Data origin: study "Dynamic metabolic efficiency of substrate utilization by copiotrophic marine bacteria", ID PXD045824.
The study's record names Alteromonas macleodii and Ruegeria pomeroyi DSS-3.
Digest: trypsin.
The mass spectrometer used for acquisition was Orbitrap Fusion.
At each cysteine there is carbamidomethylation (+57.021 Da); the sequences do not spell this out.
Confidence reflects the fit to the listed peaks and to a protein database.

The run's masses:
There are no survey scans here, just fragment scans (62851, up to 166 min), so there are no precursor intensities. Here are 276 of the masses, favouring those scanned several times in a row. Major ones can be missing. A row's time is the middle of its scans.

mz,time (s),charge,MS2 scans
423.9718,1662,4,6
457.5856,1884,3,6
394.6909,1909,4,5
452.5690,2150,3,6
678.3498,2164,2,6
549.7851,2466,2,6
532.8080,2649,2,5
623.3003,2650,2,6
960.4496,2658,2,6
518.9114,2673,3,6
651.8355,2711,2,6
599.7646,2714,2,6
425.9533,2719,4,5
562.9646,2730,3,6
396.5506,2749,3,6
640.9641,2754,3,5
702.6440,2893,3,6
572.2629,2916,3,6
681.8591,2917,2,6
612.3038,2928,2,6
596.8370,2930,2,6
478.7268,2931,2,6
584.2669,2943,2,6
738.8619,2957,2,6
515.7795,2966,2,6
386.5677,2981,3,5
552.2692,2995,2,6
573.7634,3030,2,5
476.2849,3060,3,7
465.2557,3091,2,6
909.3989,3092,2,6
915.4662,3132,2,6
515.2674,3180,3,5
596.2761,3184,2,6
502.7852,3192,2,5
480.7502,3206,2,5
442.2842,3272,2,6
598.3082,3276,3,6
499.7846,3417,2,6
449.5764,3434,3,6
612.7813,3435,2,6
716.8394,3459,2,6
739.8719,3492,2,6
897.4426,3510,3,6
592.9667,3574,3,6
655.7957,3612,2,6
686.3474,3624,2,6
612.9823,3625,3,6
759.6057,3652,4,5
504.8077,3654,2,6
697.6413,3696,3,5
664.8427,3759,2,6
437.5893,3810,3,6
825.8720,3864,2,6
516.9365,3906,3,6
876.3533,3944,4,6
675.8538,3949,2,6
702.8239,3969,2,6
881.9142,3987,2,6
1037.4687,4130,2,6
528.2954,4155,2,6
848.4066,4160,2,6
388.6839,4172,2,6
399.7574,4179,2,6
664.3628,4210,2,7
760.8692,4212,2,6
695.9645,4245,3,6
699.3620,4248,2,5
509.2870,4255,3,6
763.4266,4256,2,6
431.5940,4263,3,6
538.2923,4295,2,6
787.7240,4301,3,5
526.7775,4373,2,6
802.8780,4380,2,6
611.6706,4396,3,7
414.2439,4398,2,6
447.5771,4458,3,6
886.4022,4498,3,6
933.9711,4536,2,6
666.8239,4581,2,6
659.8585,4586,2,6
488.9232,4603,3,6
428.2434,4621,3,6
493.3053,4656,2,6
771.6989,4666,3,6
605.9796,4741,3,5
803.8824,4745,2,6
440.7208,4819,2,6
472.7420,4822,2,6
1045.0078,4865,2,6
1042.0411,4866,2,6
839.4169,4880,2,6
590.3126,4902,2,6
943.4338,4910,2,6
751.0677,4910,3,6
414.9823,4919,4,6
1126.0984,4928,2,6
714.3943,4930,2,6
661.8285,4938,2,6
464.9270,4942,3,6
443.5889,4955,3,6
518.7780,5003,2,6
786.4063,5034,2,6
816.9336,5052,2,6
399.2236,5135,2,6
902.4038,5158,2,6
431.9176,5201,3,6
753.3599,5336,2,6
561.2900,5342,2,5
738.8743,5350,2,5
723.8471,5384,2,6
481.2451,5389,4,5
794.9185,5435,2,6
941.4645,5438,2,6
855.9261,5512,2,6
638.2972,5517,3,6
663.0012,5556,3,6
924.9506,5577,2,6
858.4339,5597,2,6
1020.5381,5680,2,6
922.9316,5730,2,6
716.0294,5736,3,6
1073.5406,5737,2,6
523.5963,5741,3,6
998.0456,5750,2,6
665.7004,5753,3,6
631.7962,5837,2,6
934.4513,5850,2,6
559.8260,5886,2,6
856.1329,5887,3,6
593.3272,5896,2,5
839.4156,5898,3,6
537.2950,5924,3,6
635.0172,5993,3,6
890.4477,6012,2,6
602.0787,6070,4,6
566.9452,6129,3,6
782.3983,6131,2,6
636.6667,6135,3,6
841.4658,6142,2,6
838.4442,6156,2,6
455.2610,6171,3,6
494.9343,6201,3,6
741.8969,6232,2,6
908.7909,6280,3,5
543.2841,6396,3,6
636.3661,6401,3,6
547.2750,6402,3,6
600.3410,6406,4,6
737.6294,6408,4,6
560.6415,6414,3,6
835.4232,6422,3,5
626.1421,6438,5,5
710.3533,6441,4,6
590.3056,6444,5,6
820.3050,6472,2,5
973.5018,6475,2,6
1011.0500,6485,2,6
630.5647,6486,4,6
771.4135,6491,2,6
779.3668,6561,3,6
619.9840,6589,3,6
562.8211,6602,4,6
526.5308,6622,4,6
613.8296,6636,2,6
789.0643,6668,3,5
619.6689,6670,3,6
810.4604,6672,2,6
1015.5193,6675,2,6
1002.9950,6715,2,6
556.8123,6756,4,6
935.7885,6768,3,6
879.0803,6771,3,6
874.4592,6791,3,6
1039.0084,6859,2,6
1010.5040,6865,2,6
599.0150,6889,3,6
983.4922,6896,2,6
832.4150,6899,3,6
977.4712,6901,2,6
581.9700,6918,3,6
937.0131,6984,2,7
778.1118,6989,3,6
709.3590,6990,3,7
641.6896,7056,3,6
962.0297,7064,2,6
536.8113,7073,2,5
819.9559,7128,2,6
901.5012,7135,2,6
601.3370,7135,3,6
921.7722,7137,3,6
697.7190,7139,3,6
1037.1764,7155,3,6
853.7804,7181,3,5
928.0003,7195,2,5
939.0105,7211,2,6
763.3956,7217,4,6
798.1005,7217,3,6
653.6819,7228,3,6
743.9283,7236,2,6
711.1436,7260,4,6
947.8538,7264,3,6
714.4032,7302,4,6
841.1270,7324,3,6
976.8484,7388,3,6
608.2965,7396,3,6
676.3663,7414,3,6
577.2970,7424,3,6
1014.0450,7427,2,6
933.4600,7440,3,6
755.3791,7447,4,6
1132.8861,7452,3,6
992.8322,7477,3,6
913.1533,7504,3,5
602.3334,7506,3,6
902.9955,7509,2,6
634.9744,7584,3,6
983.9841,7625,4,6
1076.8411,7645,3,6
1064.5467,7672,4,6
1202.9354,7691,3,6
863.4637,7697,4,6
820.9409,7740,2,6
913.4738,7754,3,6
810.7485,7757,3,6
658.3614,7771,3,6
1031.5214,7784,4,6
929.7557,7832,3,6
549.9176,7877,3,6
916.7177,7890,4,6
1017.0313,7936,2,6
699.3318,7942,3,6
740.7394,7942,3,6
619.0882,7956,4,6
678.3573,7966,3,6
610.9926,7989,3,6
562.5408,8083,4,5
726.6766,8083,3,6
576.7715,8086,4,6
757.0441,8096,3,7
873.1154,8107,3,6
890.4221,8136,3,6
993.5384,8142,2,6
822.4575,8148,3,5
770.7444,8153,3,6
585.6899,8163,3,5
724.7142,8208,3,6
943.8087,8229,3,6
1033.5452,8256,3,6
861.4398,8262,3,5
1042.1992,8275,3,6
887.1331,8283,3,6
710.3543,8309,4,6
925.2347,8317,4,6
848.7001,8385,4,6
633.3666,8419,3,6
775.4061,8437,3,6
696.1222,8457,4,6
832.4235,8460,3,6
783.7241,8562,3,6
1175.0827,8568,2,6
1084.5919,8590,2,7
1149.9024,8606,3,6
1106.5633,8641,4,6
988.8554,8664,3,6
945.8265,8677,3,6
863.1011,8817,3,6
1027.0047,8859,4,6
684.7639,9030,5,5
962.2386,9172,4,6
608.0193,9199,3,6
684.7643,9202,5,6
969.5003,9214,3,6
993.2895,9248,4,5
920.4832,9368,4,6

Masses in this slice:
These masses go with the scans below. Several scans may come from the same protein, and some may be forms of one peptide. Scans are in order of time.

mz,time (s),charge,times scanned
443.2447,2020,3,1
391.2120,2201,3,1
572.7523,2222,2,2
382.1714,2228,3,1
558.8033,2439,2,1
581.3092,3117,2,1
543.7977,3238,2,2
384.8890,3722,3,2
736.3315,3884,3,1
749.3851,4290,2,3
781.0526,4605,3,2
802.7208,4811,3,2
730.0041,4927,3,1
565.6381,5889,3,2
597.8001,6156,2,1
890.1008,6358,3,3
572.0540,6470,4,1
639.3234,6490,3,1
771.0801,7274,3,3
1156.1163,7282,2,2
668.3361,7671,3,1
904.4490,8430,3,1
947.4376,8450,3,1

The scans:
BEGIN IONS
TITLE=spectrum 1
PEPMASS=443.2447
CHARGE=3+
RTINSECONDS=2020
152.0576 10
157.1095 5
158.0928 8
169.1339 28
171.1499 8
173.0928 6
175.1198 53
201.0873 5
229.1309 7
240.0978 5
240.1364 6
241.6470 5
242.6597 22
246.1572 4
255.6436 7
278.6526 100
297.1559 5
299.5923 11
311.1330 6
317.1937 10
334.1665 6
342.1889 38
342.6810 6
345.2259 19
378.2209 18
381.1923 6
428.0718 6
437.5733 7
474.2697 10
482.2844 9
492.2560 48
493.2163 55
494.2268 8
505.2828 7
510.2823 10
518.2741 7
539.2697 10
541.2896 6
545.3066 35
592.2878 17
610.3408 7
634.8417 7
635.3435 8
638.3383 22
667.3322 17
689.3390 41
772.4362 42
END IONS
Annotation: {"175.1198": "y1", "246.1572": "y2", "345.2259": "y3", "474.2697": "y4", "545.3066": "y5", "772.4362": "y8", "157.1095": "b2++", "278.6526": "b4++", "342.6810": "b6++", "492.2560": "b9++", "158.0928": "y1-NH3", "229.1309": "y2-NH3", "539.2697": "b4-NH3", "667.3322": "b6-NH3", "334.1665": "b6-NH3++", "437.5733": "parent-NH3+++", "173.0928": "internal-AE-CO", "201.0873": "internal-AE"}
Top candidate: RRQDAGVAEVAR
Est. probability: 99%
Protein: Glycosyl transferase, group 2 family protein (SPO0843, Q5LV59)

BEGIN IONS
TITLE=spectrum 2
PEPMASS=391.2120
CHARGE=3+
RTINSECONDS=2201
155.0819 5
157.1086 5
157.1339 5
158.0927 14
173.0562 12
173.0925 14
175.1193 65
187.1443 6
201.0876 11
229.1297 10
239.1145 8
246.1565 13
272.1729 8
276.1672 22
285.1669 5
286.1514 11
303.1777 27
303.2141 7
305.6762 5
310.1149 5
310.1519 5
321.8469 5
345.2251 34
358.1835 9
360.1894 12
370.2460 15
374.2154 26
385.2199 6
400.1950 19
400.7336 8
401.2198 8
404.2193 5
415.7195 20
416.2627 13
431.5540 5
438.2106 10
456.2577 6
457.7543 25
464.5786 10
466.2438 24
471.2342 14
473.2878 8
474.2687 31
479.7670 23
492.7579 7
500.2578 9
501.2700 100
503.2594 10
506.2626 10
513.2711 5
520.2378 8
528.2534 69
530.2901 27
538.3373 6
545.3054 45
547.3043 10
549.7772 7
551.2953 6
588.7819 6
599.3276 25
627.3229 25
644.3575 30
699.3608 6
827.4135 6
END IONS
Compared with scan 1, this peptide measures about 156.10 Da lighter. Recurring here: that scan's y1, y2, y3, y4 and y5.
Annotation: {"175.1193": "y1", "246.1565": "y2", "345.2251": "y3", "474.2687": "y4", "545.3054": "y5", "285.1669": "b2", "400.1950": "b3", "471.2342": "b4", "528.2534": "b5", "627.3229": "b6", "157.1086": "y1-H2O", "158.0927": "y1-NH3", "229.1297": "y2-NH3", "456.2577": "y4-H2O", "500.2578": "a5", "599.3276": "a6"}
Top candidate: RQDAGVAEVAR
Est. probability: 99%
Protein: Glycosyl transferase, group 2 family protein (SPO0843, Q5LV59)
Likely also present: KLGAPAEEAGAR [z=3] - y3 303.1777, b4 370.2460, y4 374.2154, y5 503.2594, b6 538.3373

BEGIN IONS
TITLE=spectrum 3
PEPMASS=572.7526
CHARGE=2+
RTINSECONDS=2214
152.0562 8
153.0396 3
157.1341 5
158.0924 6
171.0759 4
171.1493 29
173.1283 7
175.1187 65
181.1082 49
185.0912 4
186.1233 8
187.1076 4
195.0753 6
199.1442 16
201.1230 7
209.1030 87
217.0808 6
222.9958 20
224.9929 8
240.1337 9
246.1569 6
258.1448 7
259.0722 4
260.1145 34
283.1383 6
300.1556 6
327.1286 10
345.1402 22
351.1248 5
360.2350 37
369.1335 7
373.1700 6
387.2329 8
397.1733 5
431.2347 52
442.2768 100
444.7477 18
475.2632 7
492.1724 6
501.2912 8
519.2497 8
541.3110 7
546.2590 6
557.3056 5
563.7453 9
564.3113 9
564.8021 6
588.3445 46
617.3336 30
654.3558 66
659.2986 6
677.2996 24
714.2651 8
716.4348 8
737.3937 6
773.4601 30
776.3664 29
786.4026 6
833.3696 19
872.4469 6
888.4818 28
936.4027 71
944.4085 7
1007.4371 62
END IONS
Annotation: {"175.1187": "y1", "431.2347": "y5", "546.2590": "y6", "677.2996": "y7", "776.3664": "y8", "936.4027": "y9", "1007.4371": "y10", "209.1030": "b2", "369.1335": "b3", "714.2651": "b6", "158.0924": "y1-NH3", "659.2986": "y7-H2O", "351.1248": "b3-H2O", "181.1082": "a2", "563.7453": "parent-H2O++"}
Top candidate: HACVMDAAGGR
Est. probability: 99%
Protein: Gamma-glutamyltranspeptidase, putative (SPO0866, Q5LV36)
Likely also present: SGLDGKLDGKR [z=2] - b3 258.1448, y3 360.2350, b4 373.1700, y4 475.2632, y5 588.3445, y6 716.4348, y7 773.4601, y8 888.4818

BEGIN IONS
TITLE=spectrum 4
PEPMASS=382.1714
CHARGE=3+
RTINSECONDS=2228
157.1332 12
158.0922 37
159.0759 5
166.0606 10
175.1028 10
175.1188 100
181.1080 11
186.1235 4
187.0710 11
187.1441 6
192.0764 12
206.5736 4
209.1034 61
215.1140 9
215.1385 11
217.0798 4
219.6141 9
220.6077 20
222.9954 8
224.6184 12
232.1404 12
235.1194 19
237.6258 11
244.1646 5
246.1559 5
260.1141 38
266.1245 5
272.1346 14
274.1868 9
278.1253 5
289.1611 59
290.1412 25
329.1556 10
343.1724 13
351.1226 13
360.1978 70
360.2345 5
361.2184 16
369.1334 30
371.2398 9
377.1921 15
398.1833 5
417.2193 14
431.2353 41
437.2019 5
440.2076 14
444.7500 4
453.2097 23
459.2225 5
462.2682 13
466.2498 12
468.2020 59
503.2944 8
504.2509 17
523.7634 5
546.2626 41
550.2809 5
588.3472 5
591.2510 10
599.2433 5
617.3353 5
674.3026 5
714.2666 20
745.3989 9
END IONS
The same neutral mass as scan 3, in a different charge state and at about the same time. The peaks in common include scan 3's b2, b3, b6, y1, y5 and y6.
Annotation: {"175.1188": "y1", "232.1404": "y2", "289.1611": "y3", "360.1978": "y4", "431.2353": "y5", "546.2626": "y6", "209.1034": "b2", "369.1334": "b3", "468.2020": "b4", "599.2433": "b5", "714.2666": "b6", "158.0922": "y1-NH3", "215.1140": "y2-NH3", "272.1346": "y3-NH3", "343.1724": "y4-NH3", "351.1226": "b3-H2O", "181.1080": "a2", "440.2076": "a4", "159.0759": "internal-DA-CO", "187.0710": "internal-DA"}
Top candidate: HACVMDAAGGR
Est. probability: 99%
Protein: Gamma-glutamyltranspeptidase, putative (SPO0866, Q5LV36)

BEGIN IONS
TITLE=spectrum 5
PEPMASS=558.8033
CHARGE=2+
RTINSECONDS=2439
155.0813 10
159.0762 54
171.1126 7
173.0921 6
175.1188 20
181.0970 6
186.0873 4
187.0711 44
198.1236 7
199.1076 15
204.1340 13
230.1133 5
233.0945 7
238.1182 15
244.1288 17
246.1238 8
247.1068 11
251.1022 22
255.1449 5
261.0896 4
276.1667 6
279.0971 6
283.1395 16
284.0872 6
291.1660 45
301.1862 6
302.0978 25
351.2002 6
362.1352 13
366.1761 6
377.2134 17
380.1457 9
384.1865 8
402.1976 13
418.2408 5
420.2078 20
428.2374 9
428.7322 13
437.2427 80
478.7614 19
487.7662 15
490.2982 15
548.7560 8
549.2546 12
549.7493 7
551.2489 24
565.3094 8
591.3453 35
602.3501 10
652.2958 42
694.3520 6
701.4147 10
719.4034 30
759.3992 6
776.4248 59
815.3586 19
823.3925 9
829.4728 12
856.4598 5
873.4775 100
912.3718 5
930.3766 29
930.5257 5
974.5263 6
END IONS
Annotation: {"175.1188": "y1", "276.1667": "y2", "377.2134": "y3", "490.2982": "y4", "591.3453": "y5", "719.4034": "y6", "776.4248": "y7", "873.4775": "y8", "437.2427": "y8++", "974.5263": "y9", "487.7662": "y9++", "244.1288": "b3", "351.2002": "y6-H2O++", "759.3992": "y7-NH3", "428.2374": "y8-H2O++", "428.7322": "y8-NH3++", "478.7614": "y9-H2O++", "155.0813": "internal-PG", "171.1126": "internal-TP-CO", "173.0921": "internal-AT", "181.0970": "internal-TP-H2O", "186.0873": "internal-GQ", "199.1076": "internal-TP", "230.1133": "internal-QT", "283.1395": "internal-PGQ", "384.1865": "internal-TPGQ"}
Top candidate: AATPGQTITTR
Est. probability: 99%
Protein: Thioesterase family protein (SPO2911, Q5LPD7)
Likely also present: QYEEFKDR [z=2] - y3 418.2408, y4 565.3094, y5 694.3520, y6 823.3925

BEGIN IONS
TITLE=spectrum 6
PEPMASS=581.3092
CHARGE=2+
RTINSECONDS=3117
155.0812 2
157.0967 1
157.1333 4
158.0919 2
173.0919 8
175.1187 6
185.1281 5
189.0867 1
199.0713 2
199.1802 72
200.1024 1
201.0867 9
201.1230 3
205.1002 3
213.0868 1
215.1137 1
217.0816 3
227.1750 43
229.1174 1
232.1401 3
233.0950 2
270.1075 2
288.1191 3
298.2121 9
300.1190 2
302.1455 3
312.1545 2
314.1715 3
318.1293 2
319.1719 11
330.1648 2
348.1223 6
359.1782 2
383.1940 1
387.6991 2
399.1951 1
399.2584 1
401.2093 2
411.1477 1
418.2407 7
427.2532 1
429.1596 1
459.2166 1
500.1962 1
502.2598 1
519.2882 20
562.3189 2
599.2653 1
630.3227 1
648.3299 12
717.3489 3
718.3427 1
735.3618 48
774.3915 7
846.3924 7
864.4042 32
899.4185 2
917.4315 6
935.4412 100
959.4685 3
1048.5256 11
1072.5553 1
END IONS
Annotation: {"175.1187": "y1", "232.1401": "y2", "319.1719": "y3", "418.2407": "y4", "519.2882": "y5", "648.3299": "y6", "735.3618": "y7", "864.4042": "y8", "935.4412": "y9", "1048.5256": "y10", "227.1750": "b2", "298.2121": "b3", "427.2532": "b4", "158.0919": "y1-NH3", "215.1137": "y2-NH3", "302.1455": "y3-NH3", "401.2093": "y4-NH3", "502.2598": "y5-NH3", "630.3227": "y6-H2O", "717.3489": "y7-H2O", "359.1782": "y7-H2O++", "846.3924": "y8-H2O", "917.4315": "y9-H2O", "459.2166": "y9-H2O++", "199.1802": "a2", "399.2584": "a4", "157.1333": "internal-LA-CO", "173.0919": "internal-AE-CO", "185.1281": "internal-LA", "189.0867": "internal-ES-CO", "199.0713": "internal-ES-H2O", "201.0867": "internal-AE", "201.1230": "internal-TV", "217.0816": "internal-ES", "270.1075": "internal-AES-H2O", "288.1191": "internal-AES", "300.1190": "internal-SET-H2O", "312.1545": "internal-ETV-H2O", "314.1715": "internal-LAE", "318.1293": "internal-SET", "330.1648": "internal-ETV"}
Top candidate: LLAESETVSGR
Est. probability: 99%
Protein: Gamma-glutamyltranspeptidase, putative (SPO0866, Q5LV36)

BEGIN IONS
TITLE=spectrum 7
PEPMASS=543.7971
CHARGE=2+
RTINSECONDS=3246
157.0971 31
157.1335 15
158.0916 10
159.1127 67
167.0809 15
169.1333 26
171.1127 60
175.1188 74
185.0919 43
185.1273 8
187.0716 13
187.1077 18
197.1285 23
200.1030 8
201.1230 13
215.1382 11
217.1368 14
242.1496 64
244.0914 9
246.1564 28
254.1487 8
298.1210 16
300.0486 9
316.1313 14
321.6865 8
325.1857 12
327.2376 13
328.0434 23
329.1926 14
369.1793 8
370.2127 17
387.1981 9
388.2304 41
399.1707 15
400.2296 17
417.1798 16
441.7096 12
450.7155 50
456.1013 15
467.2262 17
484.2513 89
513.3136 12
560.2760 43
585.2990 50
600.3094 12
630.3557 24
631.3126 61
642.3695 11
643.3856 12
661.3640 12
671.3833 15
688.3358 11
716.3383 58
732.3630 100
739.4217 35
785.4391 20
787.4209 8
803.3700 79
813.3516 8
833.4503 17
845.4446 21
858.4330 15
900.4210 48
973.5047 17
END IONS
Annotation: {"175.1188": "y1", "246.1564": "y2", "388.2304": "y4", "560.2760": "y6", "631.3126": "y7", "732.3630": "y8", "845.4446": "y9", "973.5047": "y11", "171.1127": "b2", "242.1496": "b3", "158.0916": "y1-NH3", "244.0914": "internal-AGD"}
Top candidate: LGALTAGDAAAR
Est. probability: 99%
Protein: Glycosyl transferase, group 2 family protein (SPO0843, Q5LV59)
Likely also present: SVPSMTPPDR [z=2] - b2 187.1077, y3 387.1981, y4 484.2513, y5 585.2990, y6 716.3383, y7 803.3700, y8 900.4210

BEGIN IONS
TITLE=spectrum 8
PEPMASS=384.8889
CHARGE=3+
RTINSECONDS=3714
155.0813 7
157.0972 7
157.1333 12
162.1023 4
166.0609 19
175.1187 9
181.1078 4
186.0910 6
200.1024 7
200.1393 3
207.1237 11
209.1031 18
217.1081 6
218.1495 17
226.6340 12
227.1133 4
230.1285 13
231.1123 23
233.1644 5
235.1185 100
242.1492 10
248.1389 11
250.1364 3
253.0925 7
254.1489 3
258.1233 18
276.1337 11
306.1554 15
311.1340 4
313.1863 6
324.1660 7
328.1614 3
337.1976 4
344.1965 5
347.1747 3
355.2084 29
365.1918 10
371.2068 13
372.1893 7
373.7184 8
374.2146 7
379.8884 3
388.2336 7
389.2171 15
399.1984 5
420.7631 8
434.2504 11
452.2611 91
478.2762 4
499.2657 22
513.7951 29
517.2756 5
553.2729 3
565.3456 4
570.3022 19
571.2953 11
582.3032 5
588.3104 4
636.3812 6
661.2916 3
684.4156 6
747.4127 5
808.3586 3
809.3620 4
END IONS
Annotation: {"218.1495": "y2", "355.2084": "y3", "452.2611": "y4", "226.6340": "y4++", "565.3456": "y5", "636.3812": "y6", "276.1337": "b2", "389.2171": "b3", "517.2756": "b4", "588.3104": "b5", "200.1393": "y2-H2O", "337.1976": "y3-H2O", "434.2504": "y4-H2O", "747.4127": "y7-NH3", "374.2146": "y7-NH3++", "258.1233": "b2-H2O", "371.2068": "b3-H2O", "372.1893": "b3-NH3", "499.2657": "b4-H2O", "570.3022": "b5-H2O", "248.1389": "a2", "181.1078": "internal-HA-CO", "200.1024": "internal-QA", "207.1237": "internal-PH-CO", "209.1031": "internal-HA", "235.1185": "internal-PH", "242.1492": "internal-IQ", "306.1554": "internal-PHA", "313.1863": "internal-IQA"}
Top candidate: QFIQAIPHAK
Est. probability: 99%
Protein: Thioesterase family protein (SPO2911, Q5LPD7)

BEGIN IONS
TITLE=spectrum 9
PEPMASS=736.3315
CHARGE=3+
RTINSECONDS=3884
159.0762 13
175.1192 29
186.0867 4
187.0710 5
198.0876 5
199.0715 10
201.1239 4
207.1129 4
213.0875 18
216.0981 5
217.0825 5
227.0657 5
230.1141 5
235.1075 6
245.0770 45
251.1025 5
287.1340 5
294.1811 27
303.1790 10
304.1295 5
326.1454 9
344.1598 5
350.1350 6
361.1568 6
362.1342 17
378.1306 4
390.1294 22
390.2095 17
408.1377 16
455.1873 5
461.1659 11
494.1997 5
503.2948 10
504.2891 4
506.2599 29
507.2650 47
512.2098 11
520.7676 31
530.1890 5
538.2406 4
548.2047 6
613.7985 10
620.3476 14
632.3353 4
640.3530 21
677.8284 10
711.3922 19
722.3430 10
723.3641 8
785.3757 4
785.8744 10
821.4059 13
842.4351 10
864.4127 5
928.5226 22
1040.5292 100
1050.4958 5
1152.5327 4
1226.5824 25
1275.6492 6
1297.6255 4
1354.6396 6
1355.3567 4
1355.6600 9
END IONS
Annotation: {"175.1192": "y1", "303.1790": "y2", "390.2095": "y3", "503.2948": "y4", "640.3530": "y5", "711.3922": "y6", "842.4351": "y7", "1040.5292": "y9", "520.7676": "y9++", "1226.5824": "y11", "613.7985": "y11++", "1297.6255": "y12", "1354.6396": "y13", "677.8284": "y13++", "785.3757": "y16++", "864.4127": "y18++", "245.0770": "b2", "408.1377": "b3", "1152.5327": "y10-NH3", "227.0657": "b2-H2O", "390.1294": "b3-H2O", "461.1659": "b4-H2O", "548.2047": "b5-H2O", "217.0825": "a2", "159.0762": "internal-AS", "186.0867": "internal-AGG", "187.0710": "internal-GE", "198.0876": "internal-SQ-H2O", "201.1239": "internal-LS", "207.1129": "internal-YA-CO", "216.0981": "internal-SQ", "230.1141": "internal-ASA", "235.1075": "internal-YA", "287.1340": "internal-ASAG", "350.1350": "internal-DYA", "538.2406": "internal-PTMAH", "785.8744": "y16++ iso1"}
Top candidate: EDYASAGGTGAGEPTMAHLSQR isolated at M+1
Est. probability: 99%
Protein: Gamma-glutamyltranspeptidase, putative (SPO0866, Q5LV36)

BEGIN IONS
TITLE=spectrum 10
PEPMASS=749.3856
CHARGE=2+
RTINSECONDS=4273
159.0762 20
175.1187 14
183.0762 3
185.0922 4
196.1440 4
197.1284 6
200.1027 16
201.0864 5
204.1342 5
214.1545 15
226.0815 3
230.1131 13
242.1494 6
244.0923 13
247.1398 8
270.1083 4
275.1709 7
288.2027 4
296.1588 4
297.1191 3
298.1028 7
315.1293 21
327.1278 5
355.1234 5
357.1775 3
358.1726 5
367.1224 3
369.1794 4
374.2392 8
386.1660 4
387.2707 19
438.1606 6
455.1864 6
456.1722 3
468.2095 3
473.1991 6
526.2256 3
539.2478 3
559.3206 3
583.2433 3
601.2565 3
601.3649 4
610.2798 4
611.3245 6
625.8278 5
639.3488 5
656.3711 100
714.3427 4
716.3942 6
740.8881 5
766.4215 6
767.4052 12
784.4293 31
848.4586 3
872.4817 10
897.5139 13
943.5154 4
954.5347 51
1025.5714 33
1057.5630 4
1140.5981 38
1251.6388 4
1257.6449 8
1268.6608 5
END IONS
Annotation: {"175.1187": "y1", "288.2027": "y2", "387.2707": "y3", "559.3206": "y5", "656.3711": "y6", "784.4293": "y7", "897.5139": "y8", "954.5347": "y9", "1025.5714": "y10", "1140.5981": "y11", "1268.6608": "y12", "159.0762": "b2", "230.1131": "b3", "358.1726": "b4", "473.1991": "b5", "601.2565": "b7", "714.3427": "b8", "639.3488": "y6-NH3", "766.4215": "y7-H2O", "767.4052": "y7-NH3", "1251.6388": "y12-NH3", "625.8278": "y12-H2O++", "455.1864": "b5-H2O", "456.1722": "b5-NH3", "526.2256": "b6-H2O", "583.2433": "b7-H2O", "200.1027": "internal-AQ", "244.0923": "internal-QD", "270.1083": "internal-PGD", "315.1293": "internal-AQD", "357.1775": "internal-DAGL", "369.1794": "internal-PGDV", "386.1660": "internal-AAQD"}
Top candidate: SAAQDAGLQPGDVIR
Est. probability: 99%
Protein: Zinc metalloprotease (SPO1668, Q5LSU8)
Likely also present: QIAENAGVDGAVVAGK [z=2] - y2 204.1342, b2 242.1494, y3 275.1709, y4 374.2392, y7 601.3649, y8 716.3942, y10 872.4817, y11 943.5154, y12 1057.5630, y14 1257.6449

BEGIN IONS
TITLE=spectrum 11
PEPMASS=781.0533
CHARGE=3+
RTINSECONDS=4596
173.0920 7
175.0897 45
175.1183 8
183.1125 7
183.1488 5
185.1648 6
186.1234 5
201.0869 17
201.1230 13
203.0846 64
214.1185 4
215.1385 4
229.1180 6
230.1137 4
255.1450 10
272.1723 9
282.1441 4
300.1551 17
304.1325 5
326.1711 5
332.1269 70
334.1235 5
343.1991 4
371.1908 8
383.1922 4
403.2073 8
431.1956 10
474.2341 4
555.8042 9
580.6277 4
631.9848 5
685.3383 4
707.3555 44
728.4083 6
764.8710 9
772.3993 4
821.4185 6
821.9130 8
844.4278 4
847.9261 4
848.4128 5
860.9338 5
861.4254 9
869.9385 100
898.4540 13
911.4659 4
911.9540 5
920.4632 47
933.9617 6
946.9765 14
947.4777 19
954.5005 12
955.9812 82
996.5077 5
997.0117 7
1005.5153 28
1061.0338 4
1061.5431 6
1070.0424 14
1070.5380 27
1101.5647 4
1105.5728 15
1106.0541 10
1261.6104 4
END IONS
Annotation: {"175.1183": "y1", "272.1723": "y2", "728.4083": "y6", "954.5005": "y8", "555.8042": "y9++", "707.3555": "y12++", "764.8710": "y13++", "821.4185": "y14++", "869.9385": "y15++", "920.4632": "y16++", "955.9812": "y17++", "1005.5153": "y18++", "1070.0424": "y19++", "203.0846": "b2", "332.1269": "b3", "431.1956": "b4", "255.1450": "y2-NH3", "860.9338": "y15-H2O++", "861.4254": "y15-NH3++", "911.4659": "y16-H2O++", "911.9540": "y16-NH3++", "946.9765": "y17-H2O++", "996.5077": "y18-H2O++", "997.0117": "y18-NH3++", "1061.0338": "y19-H2O++", "175.0897": "a2", "304.1325": "a3", "173.0920": "internal-AT", "201.0869": "internal-AE", "201.1230": "internal-EV-CO", "215.1385": "internal-LT", "229.1180": "internal-EV", "282.1441": "internal-AEV-H2O", "300.1551": "internal-AEV", "326.1711": "internal-PLD", "371.1908": "internal-AEVA", "821.9130": "y14++ iso1", "947.4777": "y17-H2O++ iso1", "1061.5431": "y19-H2O++ iso1", "1070.5380": "y19++ iso1"}
Top candidate: MAEVATPLDSSERPEQNLTPR
Est. probability: 99%
Protein: DNA-binding response regulator, LuxR family (SPO2369, Q5LQW4)

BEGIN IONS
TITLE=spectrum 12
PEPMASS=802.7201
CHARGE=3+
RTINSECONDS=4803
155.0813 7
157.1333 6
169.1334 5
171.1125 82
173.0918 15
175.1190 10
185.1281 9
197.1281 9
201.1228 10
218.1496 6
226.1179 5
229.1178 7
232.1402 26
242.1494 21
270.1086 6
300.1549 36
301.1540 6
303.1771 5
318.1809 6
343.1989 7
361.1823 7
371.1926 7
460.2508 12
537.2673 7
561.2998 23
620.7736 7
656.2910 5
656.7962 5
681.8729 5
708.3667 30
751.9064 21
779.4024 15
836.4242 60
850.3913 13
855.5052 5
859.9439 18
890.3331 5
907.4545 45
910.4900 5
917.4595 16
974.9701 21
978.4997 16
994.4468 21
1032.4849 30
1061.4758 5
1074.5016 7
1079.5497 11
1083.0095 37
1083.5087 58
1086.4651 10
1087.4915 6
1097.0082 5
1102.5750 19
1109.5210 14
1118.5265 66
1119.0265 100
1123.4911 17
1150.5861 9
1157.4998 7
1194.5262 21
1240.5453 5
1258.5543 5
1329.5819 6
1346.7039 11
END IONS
Annotation: {"175.1190": "y1", "232.1402": "y2", "361.1823": "y3", "460.2508": "y4", "561.2998": "y5", "708.3667": "y6", "779.4024": "y7", "836.4242": "y8", "907.4545": "y9", "978.4997": "y10", "1079.5497": "y11", "1150.5861": "y12", "1346.7039": "y14", "751.9064": "y15++", "859.9439": "y17++", "917.4595": "y18++", "974.9701": "y19++", "1032.4849": "y20++", "1083.0095": "y21++", "1118.5265": "y22++", "171.1125": "b2", "242.1494": "b3", "343.1989": "b4", "1157.4998": "b11", "1074.5016": "y21-NH3++", "1109.5210": "y22-H2O++", "155.0813": "internal-AT-H2O", "169.1334": "internal-PV-CO", "173.0918": "internal-AT", "197.1281": "internal-PV", "201.1228": "internal-TV", "229.1178": "internal-VE", "1083.5087": "y21++ iso1", "1119.0265": "y22++ iso1"}
Top candidate: AVATDDDTDRPVATAAGAFTVEGR
Est. probability: 99%
Protein: Thioesterase family protein (SPO2911, Q5LPD7)

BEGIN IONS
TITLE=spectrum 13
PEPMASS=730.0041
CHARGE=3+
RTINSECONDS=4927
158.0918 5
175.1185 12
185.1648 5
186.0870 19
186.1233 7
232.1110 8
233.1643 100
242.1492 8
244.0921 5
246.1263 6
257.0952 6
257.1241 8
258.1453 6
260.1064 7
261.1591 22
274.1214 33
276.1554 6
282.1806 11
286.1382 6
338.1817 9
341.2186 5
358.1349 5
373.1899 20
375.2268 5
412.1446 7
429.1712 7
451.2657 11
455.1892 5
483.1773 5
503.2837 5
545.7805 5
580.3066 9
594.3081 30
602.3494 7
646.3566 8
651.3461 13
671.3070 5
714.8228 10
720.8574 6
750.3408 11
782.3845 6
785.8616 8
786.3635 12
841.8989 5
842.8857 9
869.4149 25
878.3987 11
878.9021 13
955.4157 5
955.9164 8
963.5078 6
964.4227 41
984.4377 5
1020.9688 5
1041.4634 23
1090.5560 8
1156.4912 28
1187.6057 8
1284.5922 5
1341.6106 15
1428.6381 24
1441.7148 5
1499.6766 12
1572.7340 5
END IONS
Annotation: {"175.1185": "y1", "338.1817": "y2", "451.2657": "y3", "580.3066": "y4", "651.3461": "y5", "782.3845": "y6", "869.4149": "y7", "984.4377": "y8", "1041.4634": "y9", "1156.4912": "y10", "1284.5922": "y11", "1341.6106": "y12", "671.3070": "y12++", "1428.6381": "y13", "714.8228": "y13++", "1499.6766": "y14", "750.3408": "y14++", "785.8616": "y15++", "842.8857": "y16++", "878.3987": "y17++", "964.4227": "y19++", "1020.9688": "y20++", "261.1591": "b2", "158.0918": "y1-NH3", "955.4157": "y19-H2O++", "955.9164": "y19-NH3++", "233.1643": "a2", "186.0870": "internal-AN", "186.1233": "internal-GK", "244.0921": "internal-GDA", "257.1241": "internal-ANA", "286.1382": "internal-LGD", "358.1349": "internal-GDAN", "786.3635": "y15++ iso1", "878.9021": "y17++ iso1"}
Top candidate: FLGDANAASGKDGDSMAEIYR
Est. probability: 99%
Protein: Zinc metalloprotease (SPO1668, Q5LSU8)

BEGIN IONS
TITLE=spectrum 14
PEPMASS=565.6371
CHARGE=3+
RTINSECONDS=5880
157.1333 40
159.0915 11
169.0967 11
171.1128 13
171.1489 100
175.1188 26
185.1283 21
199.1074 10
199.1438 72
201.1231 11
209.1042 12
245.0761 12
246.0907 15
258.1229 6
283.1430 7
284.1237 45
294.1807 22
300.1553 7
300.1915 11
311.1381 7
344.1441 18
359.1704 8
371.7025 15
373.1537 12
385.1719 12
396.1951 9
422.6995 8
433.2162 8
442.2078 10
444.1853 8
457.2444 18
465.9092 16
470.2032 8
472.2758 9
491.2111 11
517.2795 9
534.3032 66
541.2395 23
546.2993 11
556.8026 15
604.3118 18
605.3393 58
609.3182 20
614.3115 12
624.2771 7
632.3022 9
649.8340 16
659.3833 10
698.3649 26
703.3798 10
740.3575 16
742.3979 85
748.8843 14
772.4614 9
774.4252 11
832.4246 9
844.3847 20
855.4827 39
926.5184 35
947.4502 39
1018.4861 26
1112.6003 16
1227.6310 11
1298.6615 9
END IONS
Annotation: {"175.1188": "y1", "534.3032": "y4", "605.3393": "y5", "742.3979": "y6", "371.7025": "y6++", "855.4827": "y7", "926.5184": "y8", "1112.6003": "y9", "556.8026": "y9++", "1227.6310": "y10", "614.3115": "y10++", "1298.6615": "y11", "649.8340": "y11++", "698.3649": "y12++", "465.9092": "y12+++", "748.8843": "y13++", "199.1438": "b2", "300.1915": "b3", "517.2795": "y4-NH3", "171.1489": "a2", "157.1333": "internal-AI-CO", "169.0967": "internal-PA", "171.1128": "internal-TP-CO", "185.1283": "internal-AI", "199.1074": "internal-TP", "201.1231": "internal-VT", "209.1042": "internal-HA", "258.1229": "internal-WA", "284.1237": "internal-PAD", "385.1719": "internal-TPAD", "444.1853": "internal-ADWA", "470.2032": "internal-PADW", "541.2395": "internal-PADWA", "159.0915": "immonium W"}
Top candidate: VVTPADWAIHAPYVR
Est. probability: 99%
Protein: Quinolinate synthase (nadA, Q5LNG2)

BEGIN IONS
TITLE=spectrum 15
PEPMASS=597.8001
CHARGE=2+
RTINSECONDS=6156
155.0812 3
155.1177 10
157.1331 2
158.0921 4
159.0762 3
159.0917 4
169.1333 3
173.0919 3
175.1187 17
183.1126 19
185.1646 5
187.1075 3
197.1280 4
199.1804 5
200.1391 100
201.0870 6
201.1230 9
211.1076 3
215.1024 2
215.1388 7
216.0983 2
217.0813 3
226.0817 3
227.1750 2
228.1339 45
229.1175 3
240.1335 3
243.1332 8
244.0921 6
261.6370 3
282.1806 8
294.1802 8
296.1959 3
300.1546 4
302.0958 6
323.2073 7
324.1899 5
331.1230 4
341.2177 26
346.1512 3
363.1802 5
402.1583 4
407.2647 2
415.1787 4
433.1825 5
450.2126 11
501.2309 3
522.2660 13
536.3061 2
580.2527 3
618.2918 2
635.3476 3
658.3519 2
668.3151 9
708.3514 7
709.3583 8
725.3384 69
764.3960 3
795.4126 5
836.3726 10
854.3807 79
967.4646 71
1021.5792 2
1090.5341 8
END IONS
Annotation: {"175.1187": "y1", "363.1802": "y3", "450.2126": "y4", "668.3151": "y6", "725.3384": "y7", "854.3807": "y8", "967.4646": "y9", "228.1339": "b2", "341.2177": "b3", "158.0921": "y1-NH3", "346.1512": "y3-NH3", "433.1825": "y4-NH3", "580.2527": "y5-NH3", "836.3726": "y8-H2O", "211.1076": "b2-NH3", "323.2073": "b3-H2O", "324.1899": "b3-NH3", "200.1391": "a2", "199.1804": "internal-LL-CO", "215.1388": "internal-LE-CO", "227.1750": "internal-LL", "243.1332": "internal-LE", "300.1546": "internal-LEG"}
Top candidate: NLLEGAFSGMR
Est. probability: 99%
Protein: DNA-binding response regulator, LuxR family (SPO2369, Q5LQW4)

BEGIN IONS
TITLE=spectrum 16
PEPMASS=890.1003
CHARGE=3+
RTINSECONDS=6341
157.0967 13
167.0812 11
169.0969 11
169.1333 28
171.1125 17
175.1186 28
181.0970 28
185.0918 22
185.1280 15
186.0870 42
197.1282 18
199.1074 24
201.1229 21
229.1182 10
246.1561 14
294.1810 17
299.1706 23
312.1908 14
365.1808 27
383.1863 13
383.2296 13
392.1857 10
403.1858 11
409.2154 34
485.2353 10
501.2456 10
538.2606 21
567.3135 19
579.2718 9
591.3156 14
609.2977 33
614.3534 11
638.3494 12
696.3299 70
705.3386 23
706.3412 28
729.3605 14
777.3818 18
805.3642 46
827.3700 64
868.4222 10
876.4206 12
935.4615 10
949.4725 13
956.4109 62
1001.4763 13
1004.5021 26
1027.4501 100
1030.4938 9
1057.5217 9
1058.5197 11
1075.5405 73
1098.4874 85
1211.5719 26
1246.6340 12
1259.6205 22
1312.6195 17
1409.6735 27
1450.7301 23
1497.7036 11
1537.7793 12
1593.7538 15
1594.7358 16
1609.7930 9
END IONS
Annotation: {"175.1186": "y1", "246.1561": "y2", "409.2154": "y3", "538.2606": "y4", "609.2977": "y5", "696.3299": "y6", "827.3700": "y7", "956.4109": "y8", "1027.4501": "y9", "1098.4874": "y10", "1211.5719": "y11", "1312.6195": "y12", "1409.6735": "y13", "705.3386": "y13++", "1593.7538": "y15", "186.0870": "b2", "299.1706": "b3", "485.2353": "b5", "1004.5021": "b9", "1075.5405": "b10", "1259.6205": "b12", "729.3605": "b14++", "1030.4938": "b20++", "1057.5217": "b10-H2O", "1058.5197": "b10-NH3", "157.0967": "internal-PS-CO", "167.0812": "internal-PS-H2O", "169.0969": "internal-AP", "171.1125": "internal-PT-CO", "181.0970": "internal-PT-H2O", "185.0918": "internal-PS", "185.1280": "internal-LA", "199.1074": "internal-PT", "201.1229": "internal-DL-CO", "229.1182": "internal-DL", "294.1810": "internal-PTL-H2O", "312.1908": "internal-PTL", "383.2296": "internal-PTLA", "567.3135": "internal-PSPTLA"}
Top candidate: ANLADKYDLAPSPTLAAEMSAEYAR
Est. probability: 99%
Protein: Quinolinate synthase (nadA, Q5LNG2)

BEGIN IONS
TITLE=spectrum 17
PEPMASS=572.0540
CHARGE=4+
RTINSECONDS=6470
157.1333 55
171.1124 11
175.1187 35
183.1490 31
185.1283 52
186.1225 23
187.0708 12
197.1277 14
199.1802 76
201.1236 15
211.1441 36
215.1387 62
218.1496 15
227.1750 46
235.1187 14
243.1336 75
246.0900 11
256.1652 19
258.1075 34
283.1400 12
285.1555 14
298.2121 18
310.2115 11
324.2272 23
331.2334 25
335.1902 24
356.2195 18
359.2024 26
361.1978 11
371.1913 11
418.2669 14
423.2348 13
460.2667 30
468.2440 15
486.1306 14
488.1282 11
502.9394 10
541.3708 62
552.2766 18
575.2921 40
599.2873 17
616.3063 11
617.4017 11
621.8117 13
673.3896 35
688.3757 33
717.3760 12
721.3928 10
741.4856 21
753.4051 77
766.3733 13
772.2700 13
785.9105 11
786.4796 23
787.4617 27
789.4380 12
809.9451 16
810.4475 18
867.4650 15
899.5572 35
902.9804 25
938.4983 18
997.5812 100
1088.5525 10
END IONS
Annotation: {"175.1187": "y1", "361.1978": "y2", "460.2667": "y3", "575.2921": "y4", "688.3757": "y5", "997.5812": "y8", "721.3928": "y13++", "785.9105": "y14++", "616.3063": "b5", "468.2440": "b4-NH3", "599.2873": "b5-NH3", "310.2115": "internal-PLV"}
Top candidate: QLKDMVEGSDGKPLVLDVWR
Est. probability: 99%
Protein: Zinc metalloprotease (SPO1668, Q5LSU8)

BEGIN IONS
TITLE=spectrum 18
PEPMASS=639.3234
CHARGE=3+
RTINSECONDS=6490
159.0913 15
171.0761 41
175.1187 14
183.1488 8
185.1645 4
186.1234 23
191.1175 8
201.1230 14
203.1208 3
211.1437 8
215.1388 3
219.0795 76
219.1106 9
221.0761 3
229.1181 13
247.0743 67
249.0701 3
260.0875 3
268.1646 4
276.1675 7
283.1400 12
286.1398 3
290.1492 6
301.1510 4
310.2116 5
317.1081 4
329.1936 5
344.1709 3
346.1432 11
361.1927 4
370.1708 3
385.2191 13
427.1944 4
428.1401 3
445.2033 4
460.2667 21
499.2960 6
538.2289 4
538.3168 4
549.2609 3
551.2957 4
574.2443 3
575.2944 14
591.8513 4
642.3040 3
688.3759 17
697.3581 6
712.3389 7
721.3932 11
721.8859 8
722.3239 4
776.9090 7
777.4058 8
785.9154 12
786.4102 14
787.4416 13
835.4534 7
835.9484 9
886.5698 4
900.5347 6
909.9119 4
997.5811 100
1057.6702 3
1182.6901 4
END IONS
Relative to scan 17, the neutral mass is about 369.24 Da lighter. Shared peaks include that scan's y1, y2, y3, y4, y5, y8, y13++ and y14++. Moved by the same mass: scan 17's b5 to 247.0743 (b2 here).
Annotation: {"175.1187": "y1", "361.1927": "y2", "460.2667": "y3", "575.2944": "y4", "688.3759": "y5", "787.4416": "y6", "900.5347": "y7", "997.5811": "y8", "499.2960": "y8++", "1182.6901": "y10", "591.8513": "y10++", "721.3932": "y13++", "785.9154": "y14++", "835.4534": "y15++", "247.0743": "b2", "346.1432": "b3", "344.1709": "y2-NH3", "385.2191": "y6-H2O++", "776.9090": "y14-H2O++", "777.4058": "y14-NH3++", "219.0795": "a2", "183.1488": "internal-PL-CO", "186.1234": "internal-GK", "201.1230": "internal-VE-CO", "211.1437": "internal-PL", "229.1181": "internal-VE", "260.0875": "internal-GSD", "286.1398": "internal-VEG", "301.1510": "internal-DGK", "310.2116": "internal-PLV", "317.1081": "internal-GSDG", "159.0913": "immonium W", "786.4102": "y14++ iso1", "835.9484": "y15++ iso1"}
Top candidate: DMVEGSDGKPLVLDVWR
Est. probability: 99%
Protein: Zinc metalloprotease (SPO1668, Q5LSU8)

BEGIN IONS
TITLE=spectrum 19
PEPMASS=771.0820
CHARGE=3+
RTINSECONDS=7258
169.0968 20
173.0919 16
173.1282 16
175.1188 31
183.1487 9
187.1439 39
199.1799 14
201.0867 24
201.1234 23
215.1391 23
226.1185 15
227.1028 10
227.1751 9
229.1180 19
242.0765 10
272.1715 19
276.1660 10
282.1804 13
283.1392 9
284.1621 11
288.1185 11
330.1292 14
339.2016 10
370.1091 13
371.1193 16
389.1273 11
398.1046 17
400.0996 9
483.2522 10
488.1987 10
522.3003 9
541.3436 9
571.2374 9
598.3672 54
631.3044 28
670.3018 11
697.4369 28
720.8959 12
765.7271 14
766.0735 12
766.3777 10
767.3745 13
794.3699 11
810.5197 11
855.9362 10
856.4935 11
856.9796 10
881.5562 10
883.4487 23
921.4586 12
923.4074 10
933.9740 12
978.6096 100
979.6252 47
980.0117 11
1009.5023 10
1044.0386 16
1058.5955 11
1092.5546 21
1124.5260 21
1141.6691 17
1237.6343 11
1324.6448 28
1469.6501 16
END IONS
Annotation: {"175.1188": "y1", "272.1715": "y2", "541.3436": "y5", "598.3672": "y6", "697.4369": "y7", "810.5197": "y8", "881.5562": "y9", "978.6096": "y10", "1141.6691": "y11", "389.1273": "b4", "488.1987": "b5", "242.0765": "b3-H2O", "371.1193": "b4-H2O", "571.2374": "b6-H2O", "670.3018": "b7-H2O", "282.1804": "internal-PAL", "283.1392": "internal-GPQ", "339.2016": "internal-PQL"}
Top candidate: DGSEVTVSGPQLYPALVGAVVPR
Est. probability: 99%
Protein: Zinc metalloprotease (SPO1668, Q5LSU8)

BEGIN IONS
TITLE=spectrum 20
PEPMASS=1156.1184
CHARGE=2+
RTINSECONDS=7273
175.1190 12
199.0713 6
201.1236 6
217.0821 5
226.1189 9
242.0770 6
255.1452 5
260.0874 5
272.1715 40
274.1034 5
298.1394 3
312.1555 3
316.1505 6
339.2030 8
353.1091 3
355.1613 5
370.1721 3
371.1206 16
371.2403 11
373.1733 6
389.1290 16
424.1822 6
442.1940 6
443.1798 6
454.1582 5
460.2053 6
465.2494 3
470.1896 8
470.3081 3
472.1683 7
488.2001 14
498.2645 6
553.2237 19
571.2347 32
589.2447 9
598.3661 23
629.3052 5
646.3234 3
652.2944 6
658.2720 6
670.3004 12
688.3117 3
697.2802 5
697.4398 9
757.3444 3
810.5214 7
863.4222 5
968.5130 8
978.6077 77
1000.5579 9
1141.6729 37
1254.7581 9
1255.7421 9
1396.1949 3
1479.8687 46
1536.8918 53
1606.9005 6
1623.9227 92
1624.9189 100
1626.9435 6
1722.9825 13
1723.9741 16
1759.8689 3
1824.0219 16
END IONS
The same neutral mass as scan 19, in a different charge state and at about the same time. Recurring here: scan 19's b5, y1, y2, y6, y7, y8, y10 and y11.
Annotation: {"175.1190": "y1", "272.1715": "y2", "371.2403": "y3", "470.3081": "y4", "598.3661": "y6", "697.4398": "y7", "810.5214": "y8", "978.6077": "y10", "1141.6729": "y11", "1254.7581": "y12", "1479.8687": "y14", "1536.8918": "y15", "1623.9227": "y16", "1722.9825": "y17", "1824.0219": "y18", "260.0874": "b3", "389.1290": "b4", "488.2001": "b5", "589.2447": "b6", "688.3117": "b7", "255.1452": "y2-NH3", "1606.9005": "y16-NH3", "242.0770": "b3-H2O", "371.1206": "b4-H2O", "470.1896": "b5-H2O", "571.2347": "b6-H2O", "670.3004": "b7-H2O", "460.2053": "a5", "199.0713": "internal-SE-H2O", "201.1236": "internal-VT", "217.0821": "internal-SE", "226.1189": "internal-PQ", "274.1034": "internal-GSE", "298.1394": "internal-SEV-H2O", "316.1505": "internal-SEV", "339.2030": "internal-PQL", "370.1721": "internal-SGPQ", "373.1733": "internal-GSEV", "1624.9189": "y16 iso1", "1723.9741": "y17 iso1"}
Top candidate: DGSEVTVSGPQLYPALVGAVVPR
Est. probability: 99%
Protein: Zinc metalloprotease (SPO1668, Q5LSU8)

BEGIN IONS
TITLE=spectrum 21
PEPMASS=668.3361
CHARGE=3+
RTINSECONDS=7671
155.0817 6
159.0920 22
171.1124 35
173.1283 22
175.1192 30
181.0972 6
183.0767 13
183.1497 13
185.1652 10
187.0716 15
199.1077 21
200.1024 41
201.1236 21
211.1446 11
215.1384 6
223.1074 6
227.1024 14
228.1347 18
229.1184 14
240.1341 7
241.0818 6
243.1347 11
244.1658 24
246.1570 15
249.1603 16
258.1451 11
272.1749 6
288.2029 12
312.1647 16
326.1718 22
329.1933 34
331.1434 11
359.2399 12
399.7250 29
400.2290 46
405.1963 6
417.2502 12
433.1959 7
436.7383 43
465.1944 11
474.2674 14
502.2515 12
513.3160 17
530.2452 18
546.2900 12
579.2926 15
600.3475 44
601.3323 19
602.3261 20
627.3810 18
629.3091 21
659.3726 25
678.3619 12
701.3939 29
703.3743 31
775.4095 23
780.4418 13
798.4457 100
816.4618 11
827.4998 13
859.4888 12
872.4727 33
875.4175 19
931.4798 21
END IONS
Annotation: {"175.1192": "y1", "329.1933": "y3", "400.2290": "y4", "513.3160": "y5", "600.3475": "y6", "701.3939": "y7", "798.4457": "y8", "399.7250": "y8++", "200.1024": "b2", "331.1434": "b3", "312.1647": "y3-NH3", "780.4418": "y8-H2O", "183.0767": "b2-NH3", "465.1944": "internal-MFW", "159.0920": "immonium W"}
Top candidate: AQMFWLEEGLPTSLAPGR
Est. probability: 90%
Protein: Gamma-glutamyltranspeptidase, putative (SPO0866, Q5LV36)
Likely also present: LYDTYGFPLDLTQDALR [z=3] - y2 288.2029, y3 359.2399, y4 474.2674, y5 602.3261, y6 703.3743, y7 816.4618, y8 931.4798

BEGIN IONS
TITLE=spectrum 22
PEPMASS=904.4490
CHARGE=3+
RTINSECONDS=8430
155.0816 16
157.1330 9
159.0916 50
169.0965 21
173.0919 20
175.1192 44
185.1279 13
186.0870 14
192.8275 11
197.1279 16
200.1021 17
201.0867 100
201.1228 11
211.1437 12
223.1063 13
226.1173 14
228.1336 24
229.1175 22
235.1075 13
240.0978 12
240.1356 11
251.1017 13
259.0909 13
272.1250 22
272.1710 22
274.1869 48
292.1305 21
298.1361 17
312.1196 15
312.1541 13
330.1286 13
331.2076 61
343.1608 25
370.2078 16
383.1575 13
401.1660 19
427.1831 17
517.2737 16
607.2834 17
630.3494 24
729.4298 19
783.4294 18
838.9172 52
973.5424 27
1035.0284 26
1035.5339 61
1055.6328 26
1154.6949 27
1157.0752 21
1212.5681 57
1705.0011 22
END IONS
Annotation: none made
Top candidate: unknown

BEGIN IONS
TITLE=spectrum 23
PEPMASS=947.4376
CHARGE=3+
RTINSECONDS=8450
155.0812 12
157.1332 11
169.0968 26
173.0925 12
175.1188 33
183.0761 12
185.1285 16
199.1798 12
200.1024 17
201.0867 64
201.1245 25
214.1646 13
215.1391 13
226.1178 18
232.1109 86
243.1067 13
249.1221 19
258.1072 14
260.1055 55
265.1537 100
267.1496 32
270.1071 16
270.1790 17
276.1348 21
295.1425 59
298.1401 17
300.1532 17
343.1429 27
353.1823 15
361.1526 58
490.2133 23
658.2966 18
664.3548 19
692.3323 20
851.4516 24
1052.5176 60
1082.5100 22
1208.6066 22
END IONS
Annotation: none made
Top candidate: unidentified

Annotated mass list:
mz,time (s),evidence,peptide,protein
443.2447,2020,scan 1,RRQDAGVAEVAR,"Glycosyl transferase, group 2 family protein (Q5LV59)"
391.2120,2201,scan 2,RQDAGVAEVAR,"Glycosyl transferase, group 2 family protein (Q5LV59)"
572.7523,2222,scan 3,HACVMDAAGGR,"Gamma-glutamyltranspeptidase, putative (Q5LV36)"
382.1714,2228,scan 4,HACVMDAAGGR,"Gamma-glutamyltranspeptidase, putative (Q5LV36)"
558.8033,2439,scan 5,AATPGQTITTR,Thioesterase family protein (Q5LPD7)
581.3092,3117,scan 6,LLAESETVSGR,"Gamma-glutamyltranspeptidase, putative (Q5LV36)"
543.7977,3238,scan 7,LGALTAGDAAAR,"Glycosyl transferase, group 2 family protein (Q5LV59)"
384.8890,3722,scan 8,QFIQAIPHAK,Thioesterase family protein (Q5LPD7)
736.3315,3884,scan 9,EDYASAGGTGAGEPTMAHLSQR isolated at M+1,"Gamma-glutamyltranspeptidase, putative (Q5LV36)"
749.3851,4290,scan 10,SAAQDAGLQPGDVIR,Zinc metalloprotease (Q5LSU8)
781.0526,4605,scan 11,MAEVATPLDSSERPEQNLTPR,"DNA-binding response regulator, LuxR family (Q5LQW4)"
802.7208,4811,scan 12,AVATDDDTDRPVATAAGAFTVEGR,Thioesterase family protein (Q5LPD7)
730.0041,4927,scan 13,FLGDANAASGKDGDSMAEIYR,Zinc metalloprotease (Q5LSU8)
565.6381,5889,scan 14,VVTPADWAIHAPYVR,nadA
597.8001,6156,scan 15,NLLEGAFSGMR,"DNA-binding response regulator, LuxR family (Q5LQW4)"
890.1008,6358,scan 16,ANLADKYDLAPSPTLAAEMSAEYAR,nadA
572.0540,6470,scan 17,QLKDMVEGSDGKPLVLDVWR,Zinc metalloprotease (Q5LSU8)
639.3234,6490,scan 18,DMVEGSDGKPLVLDVWR,Zinc metalloprotease (Q5LSU8)
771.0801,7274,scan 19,DGSEVTVSGPQLYPALVGAVVPR,Zinc metalloprotease (Q5LSU8)
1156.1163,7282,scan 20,DGSEVTVSGPQLYPALVGAVVPR,Zinc metalloprotease (Q5LSU8)
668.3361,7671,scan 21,AQMFWLEEGLPTSLAPGR,"Gamma-glutamyltranspeptidase, putative (Q5LV36)"
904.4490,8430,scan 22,unknown,-
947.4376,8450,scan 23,unknown,-

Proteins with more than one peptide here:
- Scans 1, 2 and 7: 3 peptides of Glycosyl transferase, group 2 family protein (SPO0843, Q5LV59). These scans cover residues 79-90 and 215-226 of its 281 residues.
- Scans 3, 4, 6, 9 and 21: 4 peptides of Gamma-glutamyltranspeptidase, putative (SPO0866, Q5LV36). These scans cover residues 197-207, 233-243, 381-402 and 445-462 of its 596 residues.
- Scans 5, 8 and 12: 3 peptides of Thioesterase family protein (SPO2911, Q5LPD7). These scans cover residues 27-36, 108-118 and 133-156 of its 156 residues.
- Scans 10, 13, 17, 18, 19 and 20: 5 peptides of Zinc metalloprotease (SPO1668, Q5LSU8). These scans cover residues 81-101, 216-253 and 265-284 of its 456 residues.
- Scans 11 and 15: 2 peptides of DNA-binding response regulator, LuxR family (SPO2369, Q5LQW4). These scans cover residues 19-29 and 136-156 of its 220 residues.
- Scans 14 and 16: 2 peptides of Quinolinate synthase (nadA, Q5LNG2). These scans cover residues 9-33 and 37-51 of its 350 residues.